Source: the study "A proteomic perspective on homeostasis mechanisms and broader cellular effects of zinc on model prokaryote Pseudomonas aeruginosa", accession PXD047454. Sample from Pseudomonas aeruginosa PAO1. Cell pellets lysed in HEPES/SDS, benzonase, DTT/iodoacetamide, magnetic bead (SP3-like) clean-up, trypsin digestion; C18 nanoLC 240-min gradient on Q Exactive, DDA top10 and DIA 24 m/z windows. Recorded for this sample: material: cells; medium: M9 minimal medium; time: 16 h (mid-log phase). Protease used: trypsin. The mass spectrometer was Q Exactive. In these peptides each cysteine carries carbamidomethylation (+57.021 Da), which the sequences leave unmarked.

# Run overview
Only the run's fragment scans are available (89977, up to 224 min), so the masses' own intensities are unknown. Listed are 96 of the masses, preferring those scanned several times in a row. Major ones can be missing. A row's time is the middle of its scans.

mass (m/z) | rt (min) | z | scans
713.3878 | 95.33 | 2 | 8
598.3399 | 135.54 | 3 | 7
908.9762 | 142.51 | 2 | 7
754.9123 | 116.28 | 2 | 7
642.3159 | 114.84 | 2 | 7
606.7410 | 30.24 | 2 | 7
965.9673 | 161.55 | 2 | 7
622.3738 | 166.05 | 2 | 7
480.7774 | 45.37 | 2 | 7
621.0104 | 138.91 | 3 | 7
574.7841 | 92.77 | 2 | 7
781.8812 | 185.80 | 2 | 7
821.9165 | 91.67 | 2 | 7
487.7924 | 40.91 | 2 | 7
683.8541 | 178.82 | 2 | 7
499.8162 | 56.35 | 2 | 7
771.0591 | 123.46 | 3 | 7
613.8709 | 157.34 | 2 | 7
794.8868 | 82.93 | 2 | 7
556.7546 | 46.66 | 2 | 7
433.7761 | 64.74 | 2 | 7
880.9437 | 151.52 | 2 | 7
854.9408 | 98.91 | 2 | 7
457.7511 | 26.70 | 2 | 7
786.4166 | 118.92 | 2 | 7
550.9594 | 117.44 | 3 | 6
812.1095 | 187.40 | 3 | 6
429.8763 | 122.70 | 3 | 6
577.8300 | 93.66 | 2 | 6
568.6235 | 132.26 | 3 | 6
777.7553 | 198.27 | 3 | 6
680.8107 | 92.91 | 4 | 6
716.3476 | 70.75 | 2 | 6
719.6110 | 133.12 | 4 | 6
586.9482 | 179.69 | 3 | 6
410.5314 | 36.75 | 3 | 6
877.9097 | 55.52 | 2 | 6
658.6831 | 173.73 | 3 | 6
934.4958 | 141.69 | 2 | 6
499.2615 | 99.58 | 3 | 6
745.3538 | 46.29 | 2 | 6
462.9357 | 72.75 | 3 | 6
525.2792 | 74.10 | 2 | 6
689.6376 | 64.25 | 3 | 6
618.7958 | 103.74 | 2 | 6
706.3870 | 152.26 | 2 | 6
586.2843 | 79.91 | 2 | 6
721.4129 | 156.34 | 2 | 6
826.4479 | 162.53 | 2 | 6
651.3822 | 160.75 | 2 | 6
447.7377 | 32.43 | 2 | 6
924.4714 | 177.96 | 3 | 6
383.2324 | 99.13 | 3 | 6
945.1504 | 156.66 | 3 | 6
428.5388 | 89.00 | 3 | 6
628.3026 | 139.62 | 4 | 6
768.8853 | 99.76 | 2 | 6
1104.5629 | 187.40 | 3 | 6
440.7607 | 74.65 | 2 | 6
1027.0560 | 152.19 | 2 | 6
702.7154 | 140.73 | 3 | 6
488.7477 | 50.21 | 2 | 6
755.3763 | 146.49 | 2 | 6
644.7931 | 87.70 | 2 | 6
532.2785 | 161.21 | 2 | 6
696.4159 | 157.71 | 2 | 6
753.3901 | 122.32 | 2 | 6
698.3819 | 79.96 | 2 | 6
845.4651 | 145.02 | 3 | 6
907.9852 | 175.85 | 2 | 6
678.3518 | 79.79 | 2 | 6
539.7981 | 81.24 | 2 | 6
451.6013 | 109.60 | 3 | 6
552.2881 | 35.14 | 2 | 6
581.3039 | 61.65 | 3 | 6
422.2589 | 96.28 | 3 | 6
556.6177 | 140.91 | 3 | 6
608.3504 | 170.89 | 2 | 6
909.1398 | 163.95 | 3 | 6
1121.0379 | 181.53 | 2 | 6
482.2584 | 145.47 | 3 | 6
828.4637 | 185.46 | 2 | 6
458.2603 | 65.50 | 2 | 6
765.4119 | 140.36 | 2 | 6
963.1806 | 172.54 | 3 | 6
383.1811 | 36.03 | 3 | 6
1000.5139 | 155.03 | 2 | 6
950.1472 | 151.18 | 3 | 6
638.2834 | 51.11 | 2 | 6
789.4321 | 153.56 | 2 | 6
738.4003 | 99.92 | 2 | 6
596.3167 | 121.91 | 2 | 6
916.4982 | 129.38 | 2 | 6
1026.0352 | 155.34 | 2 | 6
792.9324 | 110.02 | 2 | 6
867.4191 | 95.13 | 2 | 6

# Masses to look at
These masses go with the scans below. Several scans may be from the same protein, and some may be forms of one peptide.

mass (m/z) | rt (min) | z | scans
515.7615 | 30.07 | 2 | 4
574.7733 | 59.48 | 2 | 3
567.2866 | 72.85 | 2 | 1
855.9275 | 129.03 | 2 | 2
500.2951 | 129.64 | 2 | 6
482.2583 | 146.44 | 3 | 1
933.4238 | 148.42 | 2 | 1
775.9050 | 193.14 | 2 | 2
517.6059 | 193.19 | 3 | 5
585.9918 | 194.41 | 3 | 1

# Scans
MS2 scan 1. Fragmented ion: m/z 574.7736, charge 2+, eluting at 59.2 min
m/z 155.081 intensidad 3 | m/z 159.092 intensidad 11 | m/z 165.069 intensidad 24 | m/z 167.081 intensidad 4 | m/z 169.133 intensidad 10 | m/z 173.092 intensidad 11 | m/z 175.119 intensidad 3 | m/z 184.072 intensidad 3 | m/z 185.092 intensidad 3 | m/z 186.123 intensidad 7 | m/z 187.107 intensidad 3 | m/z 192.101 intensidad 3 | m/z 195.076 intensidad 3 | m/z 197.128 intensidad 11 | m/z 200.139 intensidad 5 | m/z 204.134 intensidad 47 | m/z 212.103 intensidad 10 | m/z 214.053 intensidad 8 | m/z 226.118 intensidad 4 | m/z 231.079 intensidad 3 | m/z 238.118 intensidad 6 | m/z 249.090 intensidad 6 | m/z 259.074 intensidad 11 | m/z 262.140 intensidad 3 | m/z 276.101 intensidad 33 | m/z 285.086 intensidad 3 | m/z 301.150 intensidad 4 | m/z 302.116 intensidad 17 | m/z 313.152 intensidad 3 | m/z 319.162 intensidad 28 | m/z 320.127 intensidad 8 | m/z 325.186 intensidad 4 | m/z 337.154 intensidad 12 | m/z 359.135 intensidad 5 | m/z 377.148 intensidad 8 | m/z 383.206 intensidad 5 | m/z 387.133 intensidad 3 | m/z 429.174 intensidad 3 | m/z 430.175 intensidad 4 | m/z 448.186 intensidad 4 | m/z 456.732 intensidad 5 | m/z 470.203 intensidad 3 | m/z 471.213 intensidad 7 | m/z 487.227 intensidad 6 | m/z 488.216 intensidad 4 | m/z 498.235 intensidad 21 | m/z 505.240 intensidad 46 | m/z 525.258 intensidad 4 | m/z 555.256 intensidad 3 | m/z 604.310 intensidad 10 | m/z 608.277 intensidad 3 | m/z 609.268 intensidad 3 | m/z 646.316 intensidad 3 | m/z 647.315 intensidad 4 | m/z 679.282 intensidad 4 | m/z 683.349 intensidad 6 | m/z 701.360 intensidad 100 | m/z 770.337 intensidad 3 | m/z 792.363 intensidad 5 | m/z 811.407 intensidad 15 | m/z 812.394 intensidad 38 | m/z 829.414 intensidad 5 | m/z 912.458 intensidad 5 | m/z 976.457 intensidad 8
Best match: ATM(+15.99)QPVWDGK
Match confidence: 99%
Source protein: Dihydrolipoyllysine-residue acetyltransferase component of pyruvate dehydrogenase complex (aceF, Q59638)
Peak identities:
  204.13 y2
  319.16 y3
  505.24 y4
  604.31 y5
  701.36 y6
  829.41 y7
  976.46 y8
  173.09 b2
  320.13 b3
  448.19 b4
  186.12 y2-H2O
  187.11 y2-NH3
  301.15 y3-H2O
  487.23 y4-H2O
  488.22 y4-NH3
  683.35 y6-H2O
  811.41 y7-H2O
  812.39 y7-NH3
  912.46 y8-CH4SO
  155.08 b2-H2O
  302.12 b3-H2O
  430.18 b4-H2O
  169.13 int. PV-CO
  197.13 int. PV
  226.12 int. QP
  231.08 int. TM(+15.99)-H2O
  249.09 int. TM(+15.99)
  276.10 int. M(+15.99)Q
  325.19 int. QPV
  359.14 int. WDG
  377.15 int. TM(+15.99)Q
  383.21 int. PVW
  498.24 int. PVWD
  555.26 int. PVWDG
  159.09 imm. W

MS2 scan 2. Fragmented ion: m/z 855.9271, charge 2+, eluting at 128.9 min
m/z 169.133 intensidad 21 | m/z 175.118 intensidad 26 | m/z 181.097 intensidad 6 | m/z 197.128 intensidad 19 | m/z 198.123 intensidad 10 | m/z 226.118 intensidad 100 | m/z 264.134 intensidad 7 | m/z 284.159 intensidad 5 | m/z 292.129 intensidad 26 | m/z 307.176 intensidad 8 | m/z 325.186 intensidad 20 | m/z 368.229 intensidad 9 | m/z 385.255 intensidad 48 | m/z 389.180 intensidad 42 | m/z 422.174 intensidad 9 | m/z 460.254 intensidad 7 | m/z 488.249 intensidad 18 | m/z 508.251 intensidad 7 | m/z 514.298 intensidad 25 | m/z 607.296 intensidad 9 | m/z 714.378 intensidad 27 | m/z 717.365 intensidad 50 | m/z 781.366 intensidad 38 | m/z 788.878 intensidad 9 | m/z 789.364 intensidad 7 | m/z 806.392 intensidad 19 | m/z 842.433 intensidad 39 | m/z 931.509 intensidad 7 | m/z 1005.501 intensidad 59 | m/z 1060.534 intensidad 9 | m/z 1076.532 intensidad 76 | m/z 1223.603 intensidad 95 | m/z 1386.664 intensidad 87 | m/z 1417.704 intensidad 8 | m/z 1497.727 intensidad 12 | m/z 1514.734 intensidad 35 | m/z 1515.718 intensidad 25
Best match: VPQYFAYQAEEPLR
Match confidence: 99%
Source protein: Putative glutamine transport system permease protein GlnP (PA5075, Q9HUA8)
Peak identities:
  175.12 y1
  385.26 y3
  514.30 y4
  714.38 y6
  842.43 y7
  1005.50 y8
  1076.53 y9
  1223.60 y10
  1386.66 y11
  1514.73 y12
  806.39 y13++
  197.13 b2
  325.19 b3
  488.25 b4
  368.23 y3-NH3
  307.18 b3-H2O
  169.13 a2
  460.25 a4
  198.12 int. PQ-CO
  226.12 int. PQ
  264.13 int. QY-CO
  292.13 int. QY
  389.18 int. PQY

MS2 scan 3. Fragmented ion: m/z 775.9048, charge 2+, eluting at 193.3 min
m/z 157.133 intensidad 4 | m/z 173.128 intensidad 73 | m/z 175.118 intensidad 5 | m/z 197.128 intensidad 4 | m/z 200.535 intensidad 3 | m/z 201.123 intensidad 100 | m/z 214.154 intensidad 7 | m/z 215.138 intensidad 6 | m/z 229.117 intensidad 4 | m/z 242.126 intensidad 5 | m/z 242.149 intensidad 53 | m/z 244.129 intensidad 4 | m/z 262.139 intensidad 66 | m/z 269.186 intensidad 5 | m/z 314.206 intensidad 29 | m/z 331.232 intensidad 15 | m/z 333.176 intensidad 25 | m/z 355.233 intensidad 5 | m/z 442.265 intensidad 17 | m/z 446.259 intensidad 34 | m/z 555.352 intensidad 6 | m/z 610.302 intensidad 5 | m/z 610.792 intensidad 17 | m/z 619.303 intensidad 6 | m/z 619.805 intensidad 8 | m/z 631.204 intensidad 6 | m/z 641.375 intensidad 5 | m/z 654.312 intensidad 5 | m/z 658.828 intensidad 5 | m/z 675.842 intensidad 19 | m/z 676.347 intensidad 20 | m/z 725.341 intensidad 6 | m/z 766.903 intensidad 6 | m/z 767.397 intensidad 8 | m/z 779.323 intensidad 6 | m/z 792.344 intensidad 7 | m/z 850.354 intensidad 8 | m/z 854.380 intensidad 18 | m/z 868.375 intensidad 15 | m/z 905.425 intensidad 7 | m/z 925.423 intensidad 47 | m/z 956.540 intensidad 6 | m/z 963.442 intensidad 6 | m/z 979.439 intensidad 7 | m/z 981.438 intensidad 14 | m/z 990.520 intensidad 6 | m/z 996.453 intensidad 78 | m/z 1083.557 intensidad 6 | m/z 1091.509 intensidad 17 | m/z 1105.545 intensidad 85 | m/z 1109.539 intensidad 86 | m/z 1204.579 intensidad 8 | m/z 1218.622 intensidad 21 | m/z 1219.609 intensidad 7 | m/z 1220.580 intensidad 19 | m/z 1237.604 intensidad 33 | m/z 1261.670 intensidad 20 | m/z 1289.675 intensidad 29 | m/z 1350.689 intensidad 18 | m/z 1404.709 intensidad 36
Best match: SLLQLAAEAADLADK with a sodium ion in place of a proton (+21.982 Da) (unlocalised)
Match confidence: 90%
Source protein: Dihydrolipoyllysine-residue acetyltransferase component of pyruvate dehydrogenase complex (aceF, Q59638)
Peak identities:
  262.14 y2
  333.18 y3
  446.26 y4
  654.31 y6
  725.34 y7
  854.38 y8
  925.42 y9
  996.45 y10
  1109.54 y11
  1237.60 y12
  619.30 y12++
  1350.69 y13
  675.84 y13++
  201.12 b2
  314.21 b3
  442.27 b4
  555.35 b5
  1105.55 b11
  1218.62 b12
  1289.68 b13
  1404.71 b14
  244.13 y2-H2O
  979.44 y10-NH3
  1219.61 y12-H2O
  1220.58 y12-NH3
  610.30 y12-H2O++
  610.79 y12-NH3++
  173.13 a2
  1261.67 a13
  766.90 precursor-H2O++
  767.40 precursor-NH3++
  214.15 int. LQ-CO
  242.15 int. LQ
  355.23 int. LLQ
  619.81 y12++ M+1
  676.35 y13++ M+1

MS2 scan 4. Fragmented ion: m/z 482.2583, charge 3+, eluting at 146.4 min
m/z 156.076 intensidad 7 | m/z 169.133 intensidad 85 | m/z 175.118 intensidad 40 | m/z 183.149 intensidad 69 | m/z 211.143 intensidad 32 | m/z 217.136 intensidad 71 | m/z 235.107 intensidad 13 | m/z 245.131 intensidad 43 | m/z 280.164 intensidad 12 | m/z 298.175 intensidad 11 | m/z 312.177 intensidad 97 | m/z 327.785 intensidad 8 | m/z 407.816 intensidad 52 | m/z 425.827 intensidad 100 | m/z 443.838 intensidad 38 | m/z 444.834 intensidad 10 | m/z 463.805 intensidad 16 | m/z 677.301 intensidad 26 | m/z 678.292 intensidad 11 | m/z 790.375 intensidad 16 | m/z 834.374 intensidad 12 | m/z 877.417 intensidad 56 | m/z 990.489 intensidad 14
Best match: LMLPLSLSYDHR
Match confidence: 99%
Source protein: Dihydrolipoyllysine-residue acetyltransferase component of pyruvate dehydrogenase complex (aceF, Q59638)
Peak identities:
  175.12 y1
  312.18 y2
  677.30 y5
  790.38 y6
  877.42 y7
  990.49 y8
  245.13 b2
  217.14 a2
  183.15 int. LP-CO
  211.14 int. LP
  280.16 int. PLS-H2O
  298.18 int. PLS

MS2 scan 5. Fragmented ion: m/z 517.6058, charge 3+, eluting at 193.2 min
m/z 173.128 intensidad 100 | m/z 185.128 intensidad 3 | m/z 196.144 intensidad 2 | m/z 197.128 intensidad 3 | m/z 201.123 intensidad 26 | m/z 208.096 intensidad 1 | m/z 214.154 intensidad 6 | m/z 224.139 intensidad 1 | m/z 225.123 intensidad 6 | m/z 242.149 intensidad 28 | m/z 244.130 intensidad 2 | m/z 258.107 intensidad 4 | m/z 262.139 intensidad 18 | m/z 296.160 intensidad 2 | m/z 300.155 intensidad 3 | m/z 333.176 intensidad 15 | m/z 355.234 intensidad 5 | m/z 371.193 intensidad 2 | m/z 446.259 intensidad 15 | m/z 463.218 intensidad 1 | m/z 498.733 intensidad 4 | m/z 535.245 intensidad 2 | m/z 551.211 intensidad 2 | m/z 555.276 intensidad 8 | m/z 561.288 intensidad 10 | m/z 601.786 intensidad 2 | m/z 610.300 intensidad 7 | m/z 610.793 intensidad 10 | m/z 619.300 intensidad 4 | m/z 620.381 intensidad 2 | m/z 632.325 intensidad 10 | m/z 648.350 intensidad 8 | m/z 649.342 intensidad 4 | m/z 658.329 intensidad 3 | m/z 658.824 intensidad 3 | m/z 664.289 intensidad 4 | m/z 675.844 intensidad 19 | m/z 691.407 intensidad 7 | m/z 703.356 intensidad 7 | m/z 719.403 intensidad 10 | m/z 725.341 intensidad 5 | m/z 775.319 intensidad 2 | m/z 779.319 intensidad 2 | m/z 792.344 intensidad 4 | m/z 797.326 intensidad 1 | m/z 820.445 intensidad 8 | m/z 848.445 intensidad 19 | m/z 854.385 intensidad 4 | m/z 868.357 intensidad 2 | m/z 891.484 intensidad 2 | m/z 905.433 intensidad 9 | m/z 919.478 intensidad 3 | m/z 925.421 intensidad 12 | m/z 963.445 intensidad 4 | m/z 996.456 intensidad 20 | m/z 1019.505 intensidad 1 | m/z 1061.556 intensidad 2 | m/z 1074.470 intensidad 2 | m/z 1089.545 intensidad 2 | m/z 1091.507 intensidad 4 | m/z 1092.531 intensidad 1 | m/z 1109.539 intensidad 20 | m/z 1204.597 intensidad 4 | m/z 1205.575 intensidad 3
Same neutral mass as scan 3, at another charge and at about the same time. A modification may sit on another residue here, which would move the fragments between the two sites. Recurring here: that scan's y3, y4, y8, y9, y10, y11, y12++ and y13++.
Best match: SLLQLAAEAADLADK and a sodium ion in place of a proton (+21.982 Da), position not fixed by the fragments
Match confidence: 90%
Source protein: Dihydrolipoyllysine-residue acetyltransferase component of pyruvate dehydrogenase complex (aceF, Q59638)
Peak identities:
  262.14 y2
  333.18 y3
  446.26 y4
  561.29 y5
  632.33 y6
  703.36 y7
  854.39 y8
  925.42 y9
  463.22 y9++
  996.46 y10
  498.73 y10++
  1109.54 y11
  555.28 y11++
  619.30 y12++
  675.84 y13++
  201.12 b2
  848.45 b8
  919.48 b9
  244.13 y2-H2O
  610.30 y12-H2O++
  610.79 y12-NH3++
  173.13 a2
  891.48 a9
  185.13 int. LA
  214.15 int. LQ-CO
  242.15 int. LQ
  258.11 int. AAD
  300.16 int. ADL
  355.23 int. LLQ
  371.19 int. AADL

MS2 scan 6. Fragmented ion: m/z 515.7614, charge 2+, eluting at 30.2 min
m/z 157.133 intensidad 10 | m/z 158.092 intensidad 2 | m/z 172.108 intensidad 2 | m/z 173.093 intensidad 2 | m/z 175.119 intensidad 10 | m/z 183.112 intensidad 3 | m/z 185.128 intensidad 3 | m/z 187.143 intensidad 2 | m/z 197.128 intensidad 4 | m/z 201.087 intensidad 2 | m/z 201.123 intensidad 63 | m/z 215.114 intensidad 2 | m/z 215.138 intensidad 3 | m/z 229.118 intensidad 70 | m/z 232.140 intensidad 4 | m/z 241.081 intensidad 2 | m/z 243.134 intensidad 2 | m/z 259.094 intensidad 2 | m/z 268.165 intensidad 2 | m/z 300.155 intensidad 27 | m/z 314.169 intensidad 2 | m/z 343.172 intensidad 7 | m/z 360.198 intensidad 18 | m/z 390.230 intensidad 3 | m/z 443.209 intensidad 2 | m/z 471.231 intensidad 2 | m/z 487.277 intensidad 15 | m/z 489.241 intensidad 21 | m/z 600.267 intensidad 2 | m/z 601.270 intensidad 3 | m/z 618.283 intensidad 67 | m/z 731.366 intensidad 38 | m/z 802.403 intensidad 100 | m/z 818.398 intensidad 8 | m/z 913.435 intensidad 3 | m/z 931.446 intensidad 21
Best match: VEAIEEQGR
Match confidence: 99%
Source protein: Putative glutamine transport system permease protein GlnP (PA5075, Q9HUA8)
Peak identities:
  175.12 y1
  232.14 y2
  360.20 y3
  489.24 y4
  618.28 y5
  731.37 y6
  802.40 y7
  931.45 y8
  229.12 b2
  300.16 b3
  158.09 y1-NH3
  215.11 y2-NH3
  343.17 y3-NH3
  471.23 y4-H2O
  600.27 y5-H2O
  913.44 y8-H2O
  201.12 a2
  157.13 int. AI-CO
  173.09 int. EA-CO
  185.13 int. AI
  201.09 int. EA
  215.14 int. IE-CO
  241.08 int. EE-H2O
  243.13 int. IE
  259.09 int. EE
  314.17 int. EAI
  443.21 int. EAIE

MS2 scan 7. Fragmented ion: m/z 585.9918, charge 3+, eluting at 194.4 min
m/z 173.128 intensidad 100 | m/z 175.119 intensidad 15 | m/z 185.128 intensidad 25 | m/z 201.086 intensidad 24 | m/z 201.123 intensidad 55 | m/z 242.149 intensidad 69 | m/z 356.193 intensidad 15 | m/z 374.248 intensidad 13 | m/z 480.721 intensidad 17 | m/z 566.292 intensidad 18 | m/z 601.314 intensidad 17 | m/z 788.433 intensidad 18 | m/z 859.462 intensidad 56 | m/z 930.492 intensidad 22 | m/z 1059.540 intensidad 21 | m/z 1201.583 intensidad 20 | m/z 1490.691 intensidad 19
Relative to scan 5, this peptide measures about 205.16 Da heavier. The peaks in common include scan 5's b2. Moved by the same mass, divided by the ion's charge: that scan's y8 to 1059.54 (y10 here), y10++ to 601.31 (y12++ here).
Best match: SLLQLAAEAADLADKAR
Match confidence: 99%
Source protein: Dihydrolipoyllysine-residue acetyltransferase component of pyruvate dehydrogenase complex (aceF, Q59638)
Peak identities:
  175.12 y1
  374.25 y3
  788.43 y7
  859.46 y8
  930.49 y9
  1059.54 y10
  601.31 y12++
  201.12 b2
  173.13 a2
  185.13 int. LA
  201.09 int. AE
  242.15 int. LQ

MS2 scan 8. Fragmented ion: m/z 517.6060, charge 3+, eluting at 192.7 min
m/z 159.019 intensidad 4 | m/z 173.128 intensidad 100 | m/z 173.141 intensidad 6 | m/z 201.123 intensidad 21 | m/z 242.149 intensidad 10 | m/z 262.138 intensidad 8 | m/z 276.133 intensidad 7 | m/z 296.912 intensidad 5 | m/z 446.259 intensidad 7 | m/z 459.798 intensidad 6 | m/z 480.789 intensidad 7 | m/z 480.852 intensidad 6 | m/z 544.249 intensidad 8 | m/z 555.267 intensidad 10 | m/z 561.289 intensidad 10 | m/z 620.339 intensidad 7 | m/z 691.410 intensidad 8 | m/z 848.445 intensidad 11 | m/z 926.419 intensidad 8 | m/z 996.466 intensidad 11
Same precursor as scan 5. Shared peaks include scan 5's b2, b8, y2, y4, y5, y10 and y11++.
Best match: SLLQLAAEAADLADK plus a sodium ion in place of a proton (+21.982 Da), site not determined
Match confidence: 90%
Source protein: Dihydrolipoyllysine-residue acetyltransferase component of pyruvate dehydrogenase complex (aceF, Q59638)
Peak identities:
  262.14 y2
  446.26 y4
  561.29 y5
  996.47 y10
  555.27 y11++
  201.12 b2
  848.45 b8
  173.13 a2
  242.15 int. LQ

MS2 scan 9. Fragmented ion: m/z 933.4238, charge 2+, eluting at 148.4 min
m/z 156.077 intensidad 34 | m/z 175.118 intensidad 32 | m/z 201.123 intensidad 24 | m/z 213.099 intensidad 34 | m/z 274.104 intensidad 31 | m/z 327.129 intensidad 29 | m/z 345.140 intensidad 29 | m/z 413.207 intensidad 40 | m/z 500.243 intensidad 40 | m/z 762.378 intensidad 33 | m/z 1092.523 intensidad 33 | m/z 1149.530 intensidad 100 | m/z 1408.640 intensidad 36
Best match: LSADAMQGACFTISSLGH
Match confidence: 90%
Source protein: Dihydrolipoyllysine-residue acetyltransferase component of pyruvate dehydrogenase complex (aceF, Q59638)
Peak identities:
  156.08 y1
  213.10 y2
  413.21 y4
  500.24 y5
  1092.52 y10
  1149.53 y11
  1408.64 y13
  201.12 b2
  274.10 int. SAD
  345.14 int. SADA

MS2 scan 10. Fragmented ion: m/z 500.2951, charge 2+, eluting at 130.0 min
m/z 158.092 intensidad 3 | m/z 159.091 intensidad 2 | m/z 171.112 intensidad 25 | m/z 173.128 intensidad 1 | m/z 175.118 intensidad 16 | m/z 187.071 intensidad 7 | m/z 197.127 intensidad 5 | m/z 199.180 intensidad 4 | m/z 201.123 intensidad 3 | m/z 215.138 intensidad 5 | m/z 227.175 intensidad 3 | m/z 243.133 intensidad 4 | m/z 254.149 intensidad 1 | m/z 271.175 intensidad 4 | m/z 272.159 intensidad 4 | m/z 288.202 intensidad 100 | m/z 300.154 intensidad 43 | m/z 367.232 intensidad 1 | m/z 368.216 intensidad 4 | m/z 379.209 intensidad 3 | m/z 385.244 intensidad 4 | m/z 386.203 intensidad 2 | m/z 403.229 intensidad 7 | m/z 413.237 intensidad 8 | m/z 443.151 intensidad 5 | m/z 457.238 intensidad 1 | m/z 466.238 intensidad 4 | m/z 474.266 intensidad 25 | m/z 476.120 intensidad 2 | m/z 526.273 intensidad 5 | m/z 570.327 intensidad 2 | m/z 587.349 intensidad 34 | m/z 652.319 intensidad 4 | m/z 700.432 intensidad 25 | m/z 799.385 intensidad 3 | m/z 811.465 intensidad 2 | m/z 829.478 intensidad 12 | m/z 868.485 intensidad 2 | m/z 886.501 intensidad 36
Best match: LGELLADIR
Match confidence: 99%
Source protein: Dihydrolipoyllysine-residue acetyltransferase component of pyruvate dehydrogenase complex (aceF, Q59638)
Peak identities:
  175.12 y1
  288.20 y2
  403.23 y3
  474.27 y4
  587.35 y5
  700.43 y6
  829.48 y7
  886.50 y8
  171.11 b2
  300.15 b3
  413.24 b4
  158.09 y1-NH3
  271.18 y2-NH3
  386.20 y3-NH3
  457.24 y4-NH3
  570.33 y5-NH3
  811.47 y7-H2O
  868.49 y8-H2O
  272.16 a3
  385.24 a4
  187.07 int. GE
  199.18 int. LL-CO
  215.14 int. EL-CO
  227.18 int. LL
  243.13 int. EL

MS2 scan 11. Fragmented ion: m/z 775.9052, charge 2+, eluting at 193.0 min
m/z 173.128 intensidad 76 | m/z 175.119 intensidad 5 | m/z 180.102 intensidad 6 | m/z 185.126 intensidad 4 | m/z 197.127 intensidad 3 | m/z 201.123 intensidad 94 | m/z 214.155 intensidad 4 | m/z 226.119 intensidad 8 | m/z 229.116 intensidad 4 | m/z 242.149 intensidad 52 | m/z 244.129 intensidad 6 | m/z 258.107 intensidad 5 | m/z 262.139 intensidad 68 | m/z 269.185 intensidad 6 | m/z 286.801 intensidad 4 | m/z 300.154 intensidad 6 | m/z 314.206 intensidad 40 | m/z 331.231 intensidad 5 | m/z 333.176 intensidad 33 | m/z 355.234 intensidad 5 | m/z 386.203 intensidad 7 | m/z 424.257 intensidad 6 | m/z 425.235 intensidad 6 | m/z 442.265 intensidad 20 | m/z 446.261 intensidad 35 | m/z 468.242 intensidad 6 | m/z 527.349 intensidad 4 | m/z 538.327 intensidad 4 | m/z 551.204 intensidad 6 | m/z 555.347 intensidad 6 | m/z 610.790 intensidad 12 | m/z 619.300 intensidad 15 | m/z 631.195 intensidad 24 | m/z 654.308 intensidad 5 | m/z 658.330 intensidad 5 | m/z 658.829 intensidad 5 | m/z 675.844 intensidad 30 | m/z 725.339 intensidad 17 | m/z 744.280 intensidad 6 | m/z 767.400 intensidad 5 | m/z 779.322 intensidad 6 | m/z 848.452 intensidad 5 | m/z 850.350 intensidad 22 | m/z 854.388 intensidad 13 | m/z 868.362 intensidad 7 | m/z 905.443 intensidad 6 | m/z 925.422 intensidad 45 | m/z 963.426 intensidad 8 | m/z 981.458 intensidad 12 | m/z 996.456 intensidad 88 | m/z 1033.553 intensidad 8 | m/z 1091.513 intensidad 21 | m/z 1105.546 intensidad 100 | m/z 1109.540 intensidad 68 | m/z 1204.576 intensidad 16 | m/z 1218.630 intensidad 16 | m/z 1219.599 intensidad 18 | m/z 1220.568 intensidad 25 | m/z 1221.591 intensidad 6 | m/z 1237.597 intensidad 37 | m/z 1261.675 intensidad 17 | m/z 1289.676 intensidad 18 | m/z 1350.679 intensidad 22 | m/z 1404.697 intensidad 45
The same neutral mass as scan 5, at another charge and at about the same time. A modification may sit on another residue here, which would move the fragments between the two sites. The peaks in common include scan 5's y3, y4, y8, y9, y10, y11, y12++ and y13++.
Best match: SLLQLAAEAADLADK, carrying a sodium ion in place of a proton (+21.982 Da) at an undetermined site
Match confidence: 90%
Source protein: Dihydrolipoyllysine-residue acetyltransferase component of pyruvate dehydrogenase complex (aceF, Q59638)
Peak identities:
  262.14 y2
  333.18 y3
  446.26 y4
  654.31 y6
  725.34 y7
  854.39 y8
  925.42 y9
  996.46 y10
  1109.54 y11
  1237.60 y12
  619.30 y12++
  1350.68 y13
  675.84 y13++
  201.12 b2
  314.21 b3
  442.27 b4
  555.35 b5
  1105.55 b11
  1218.63 b12
  1289.68 b13
  1404.70 b14
  244.13 y2-H2O
  1219.60 y12-H2O
  1220.57 y12-NH3
  610.79 y12-NH3++
  424.26 b4-H2O
  425.24 b4-NH3
  538.33 b5-NH3
  173.13 a2
  1261.68 a13
  185.13 int. LA
  214.16 int. LQ-CO
  242.15 int. LQ
  300.15 int. LAD
  355.23 int. LLQ

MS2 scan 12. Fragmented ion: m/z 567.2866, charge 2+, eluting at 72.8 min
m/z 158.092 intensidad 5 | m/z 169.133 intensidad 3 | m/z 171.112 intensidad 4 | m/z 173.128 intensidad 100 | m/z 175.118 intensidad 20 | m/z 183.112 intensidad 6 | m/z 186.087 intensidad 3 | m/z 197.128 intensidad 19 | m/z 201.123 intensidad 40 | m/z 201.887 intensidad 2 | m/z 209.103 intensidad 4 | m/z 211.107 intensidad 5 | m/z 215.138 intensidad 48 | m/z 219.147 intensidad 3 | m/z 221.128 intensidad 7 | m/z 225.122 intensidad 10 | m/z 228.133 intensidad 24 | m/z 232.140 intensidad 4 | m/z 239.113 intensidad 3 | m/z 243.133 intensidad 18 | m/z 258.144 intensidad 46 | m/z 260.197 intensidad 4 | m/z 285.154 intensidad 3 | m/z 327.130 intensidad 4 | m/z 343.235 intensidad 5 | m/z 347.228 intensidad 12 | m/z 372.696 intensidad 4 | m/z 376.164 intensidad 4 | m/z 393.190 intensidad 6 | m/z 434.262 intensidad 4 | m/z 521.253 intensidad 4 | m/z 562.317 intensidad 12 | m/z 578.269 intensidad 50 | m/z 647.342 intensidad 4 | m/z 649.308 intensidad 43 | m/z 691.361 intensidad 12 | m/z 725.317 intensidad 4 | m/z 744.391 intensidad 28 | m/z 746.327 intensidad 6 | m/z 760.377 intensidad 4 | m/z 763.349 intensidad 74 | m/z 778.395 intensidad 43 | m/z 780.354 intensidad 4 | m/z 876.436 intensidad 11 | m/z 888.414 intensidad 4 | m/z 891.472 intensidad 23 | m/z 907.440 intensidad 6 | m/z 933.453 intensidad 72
Best match: SLGLNAGQSMR
Match confidence: 90%
Source protein: Putative glutamine transport system permease protein GlnP (PA5075, Q9HUA8)
Peak identities:
  175.12 y1
  393.19 y3
  521.25 y4
  578.27 y5
  649.31 y6
  763.35 y7
  876.44 y8
  933.45 y9
  201.12 b2
  258.14 b3
  158.09 y1-NH3
  376.16 y3-NH3
  746.33 y7-NH3
  183.11 b2-H2O
  173.13 a2
  171.11 int. LG
  186.09 int. NA
  228.13 int. LN
  285.15 int. GLN
Likely interfering peptide: ELLSEQSSLK (2+), giving b2 243.13, y2 260.20, y3 347.23, y4 434.26, y5 562.32, y6 691.36, y7 778.40, y8 891.47

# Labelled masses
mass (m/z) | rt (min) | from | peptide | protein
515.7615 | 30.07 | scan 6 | VEAIEEQGR | Putative glutamine transport system permease protein GlnP (Q9HUA8)
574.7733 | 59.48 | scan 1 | ATM(+15.99)QPVWDGK | aceF
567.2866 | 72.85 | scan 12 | SLGLNAGQSMR | Putative glutamine transport system permease protein GlnP (Q9HUA8)
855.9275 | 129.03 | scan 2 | VPQYFAYQAEEPLR | Putative glutamine transport system permease protein GlnP (Q9HUA8)
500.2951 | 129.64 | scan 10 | LGELLADIR | aceF
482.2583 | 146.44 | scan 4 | LMLPLSLSYDHR | aceF
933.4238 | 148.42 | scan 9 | LSADAMQGACFTISSLGH | aceF
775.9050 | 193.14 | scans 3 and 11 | SLLQLAAEAADLADK plus a sodium ion in place of a proton (+21.982 Da), site not determined | aceF
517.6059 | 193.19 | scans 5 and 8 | SLLQLAAEAADLADK with a sodium ion in place of a proton (+21.982 Da); the site is not settled | aceF
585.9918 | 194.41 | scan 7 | SLLQLAAEAADLADKAR | aceF

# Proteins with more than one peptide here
- Scans 1, 3, 4, 5, 7, 8, 9, 10 and 11: 6 peptides of Dihydrolipoyllysine-residue acetyltransferase component of pyruvate dehydrogenase complex (aceF, Q59638). These scans cover residues 435-451, 455-472, 495-504, 510-521 and 535-543 of its 547 residues.
- Scans 2, 6 and 12: 3 peptides of Putative glutamine transport system permease protein GlnP (PA5075, Q9HUA8). These scans cover residues 42-55, 62-70 and 226-236 of its 320 residues.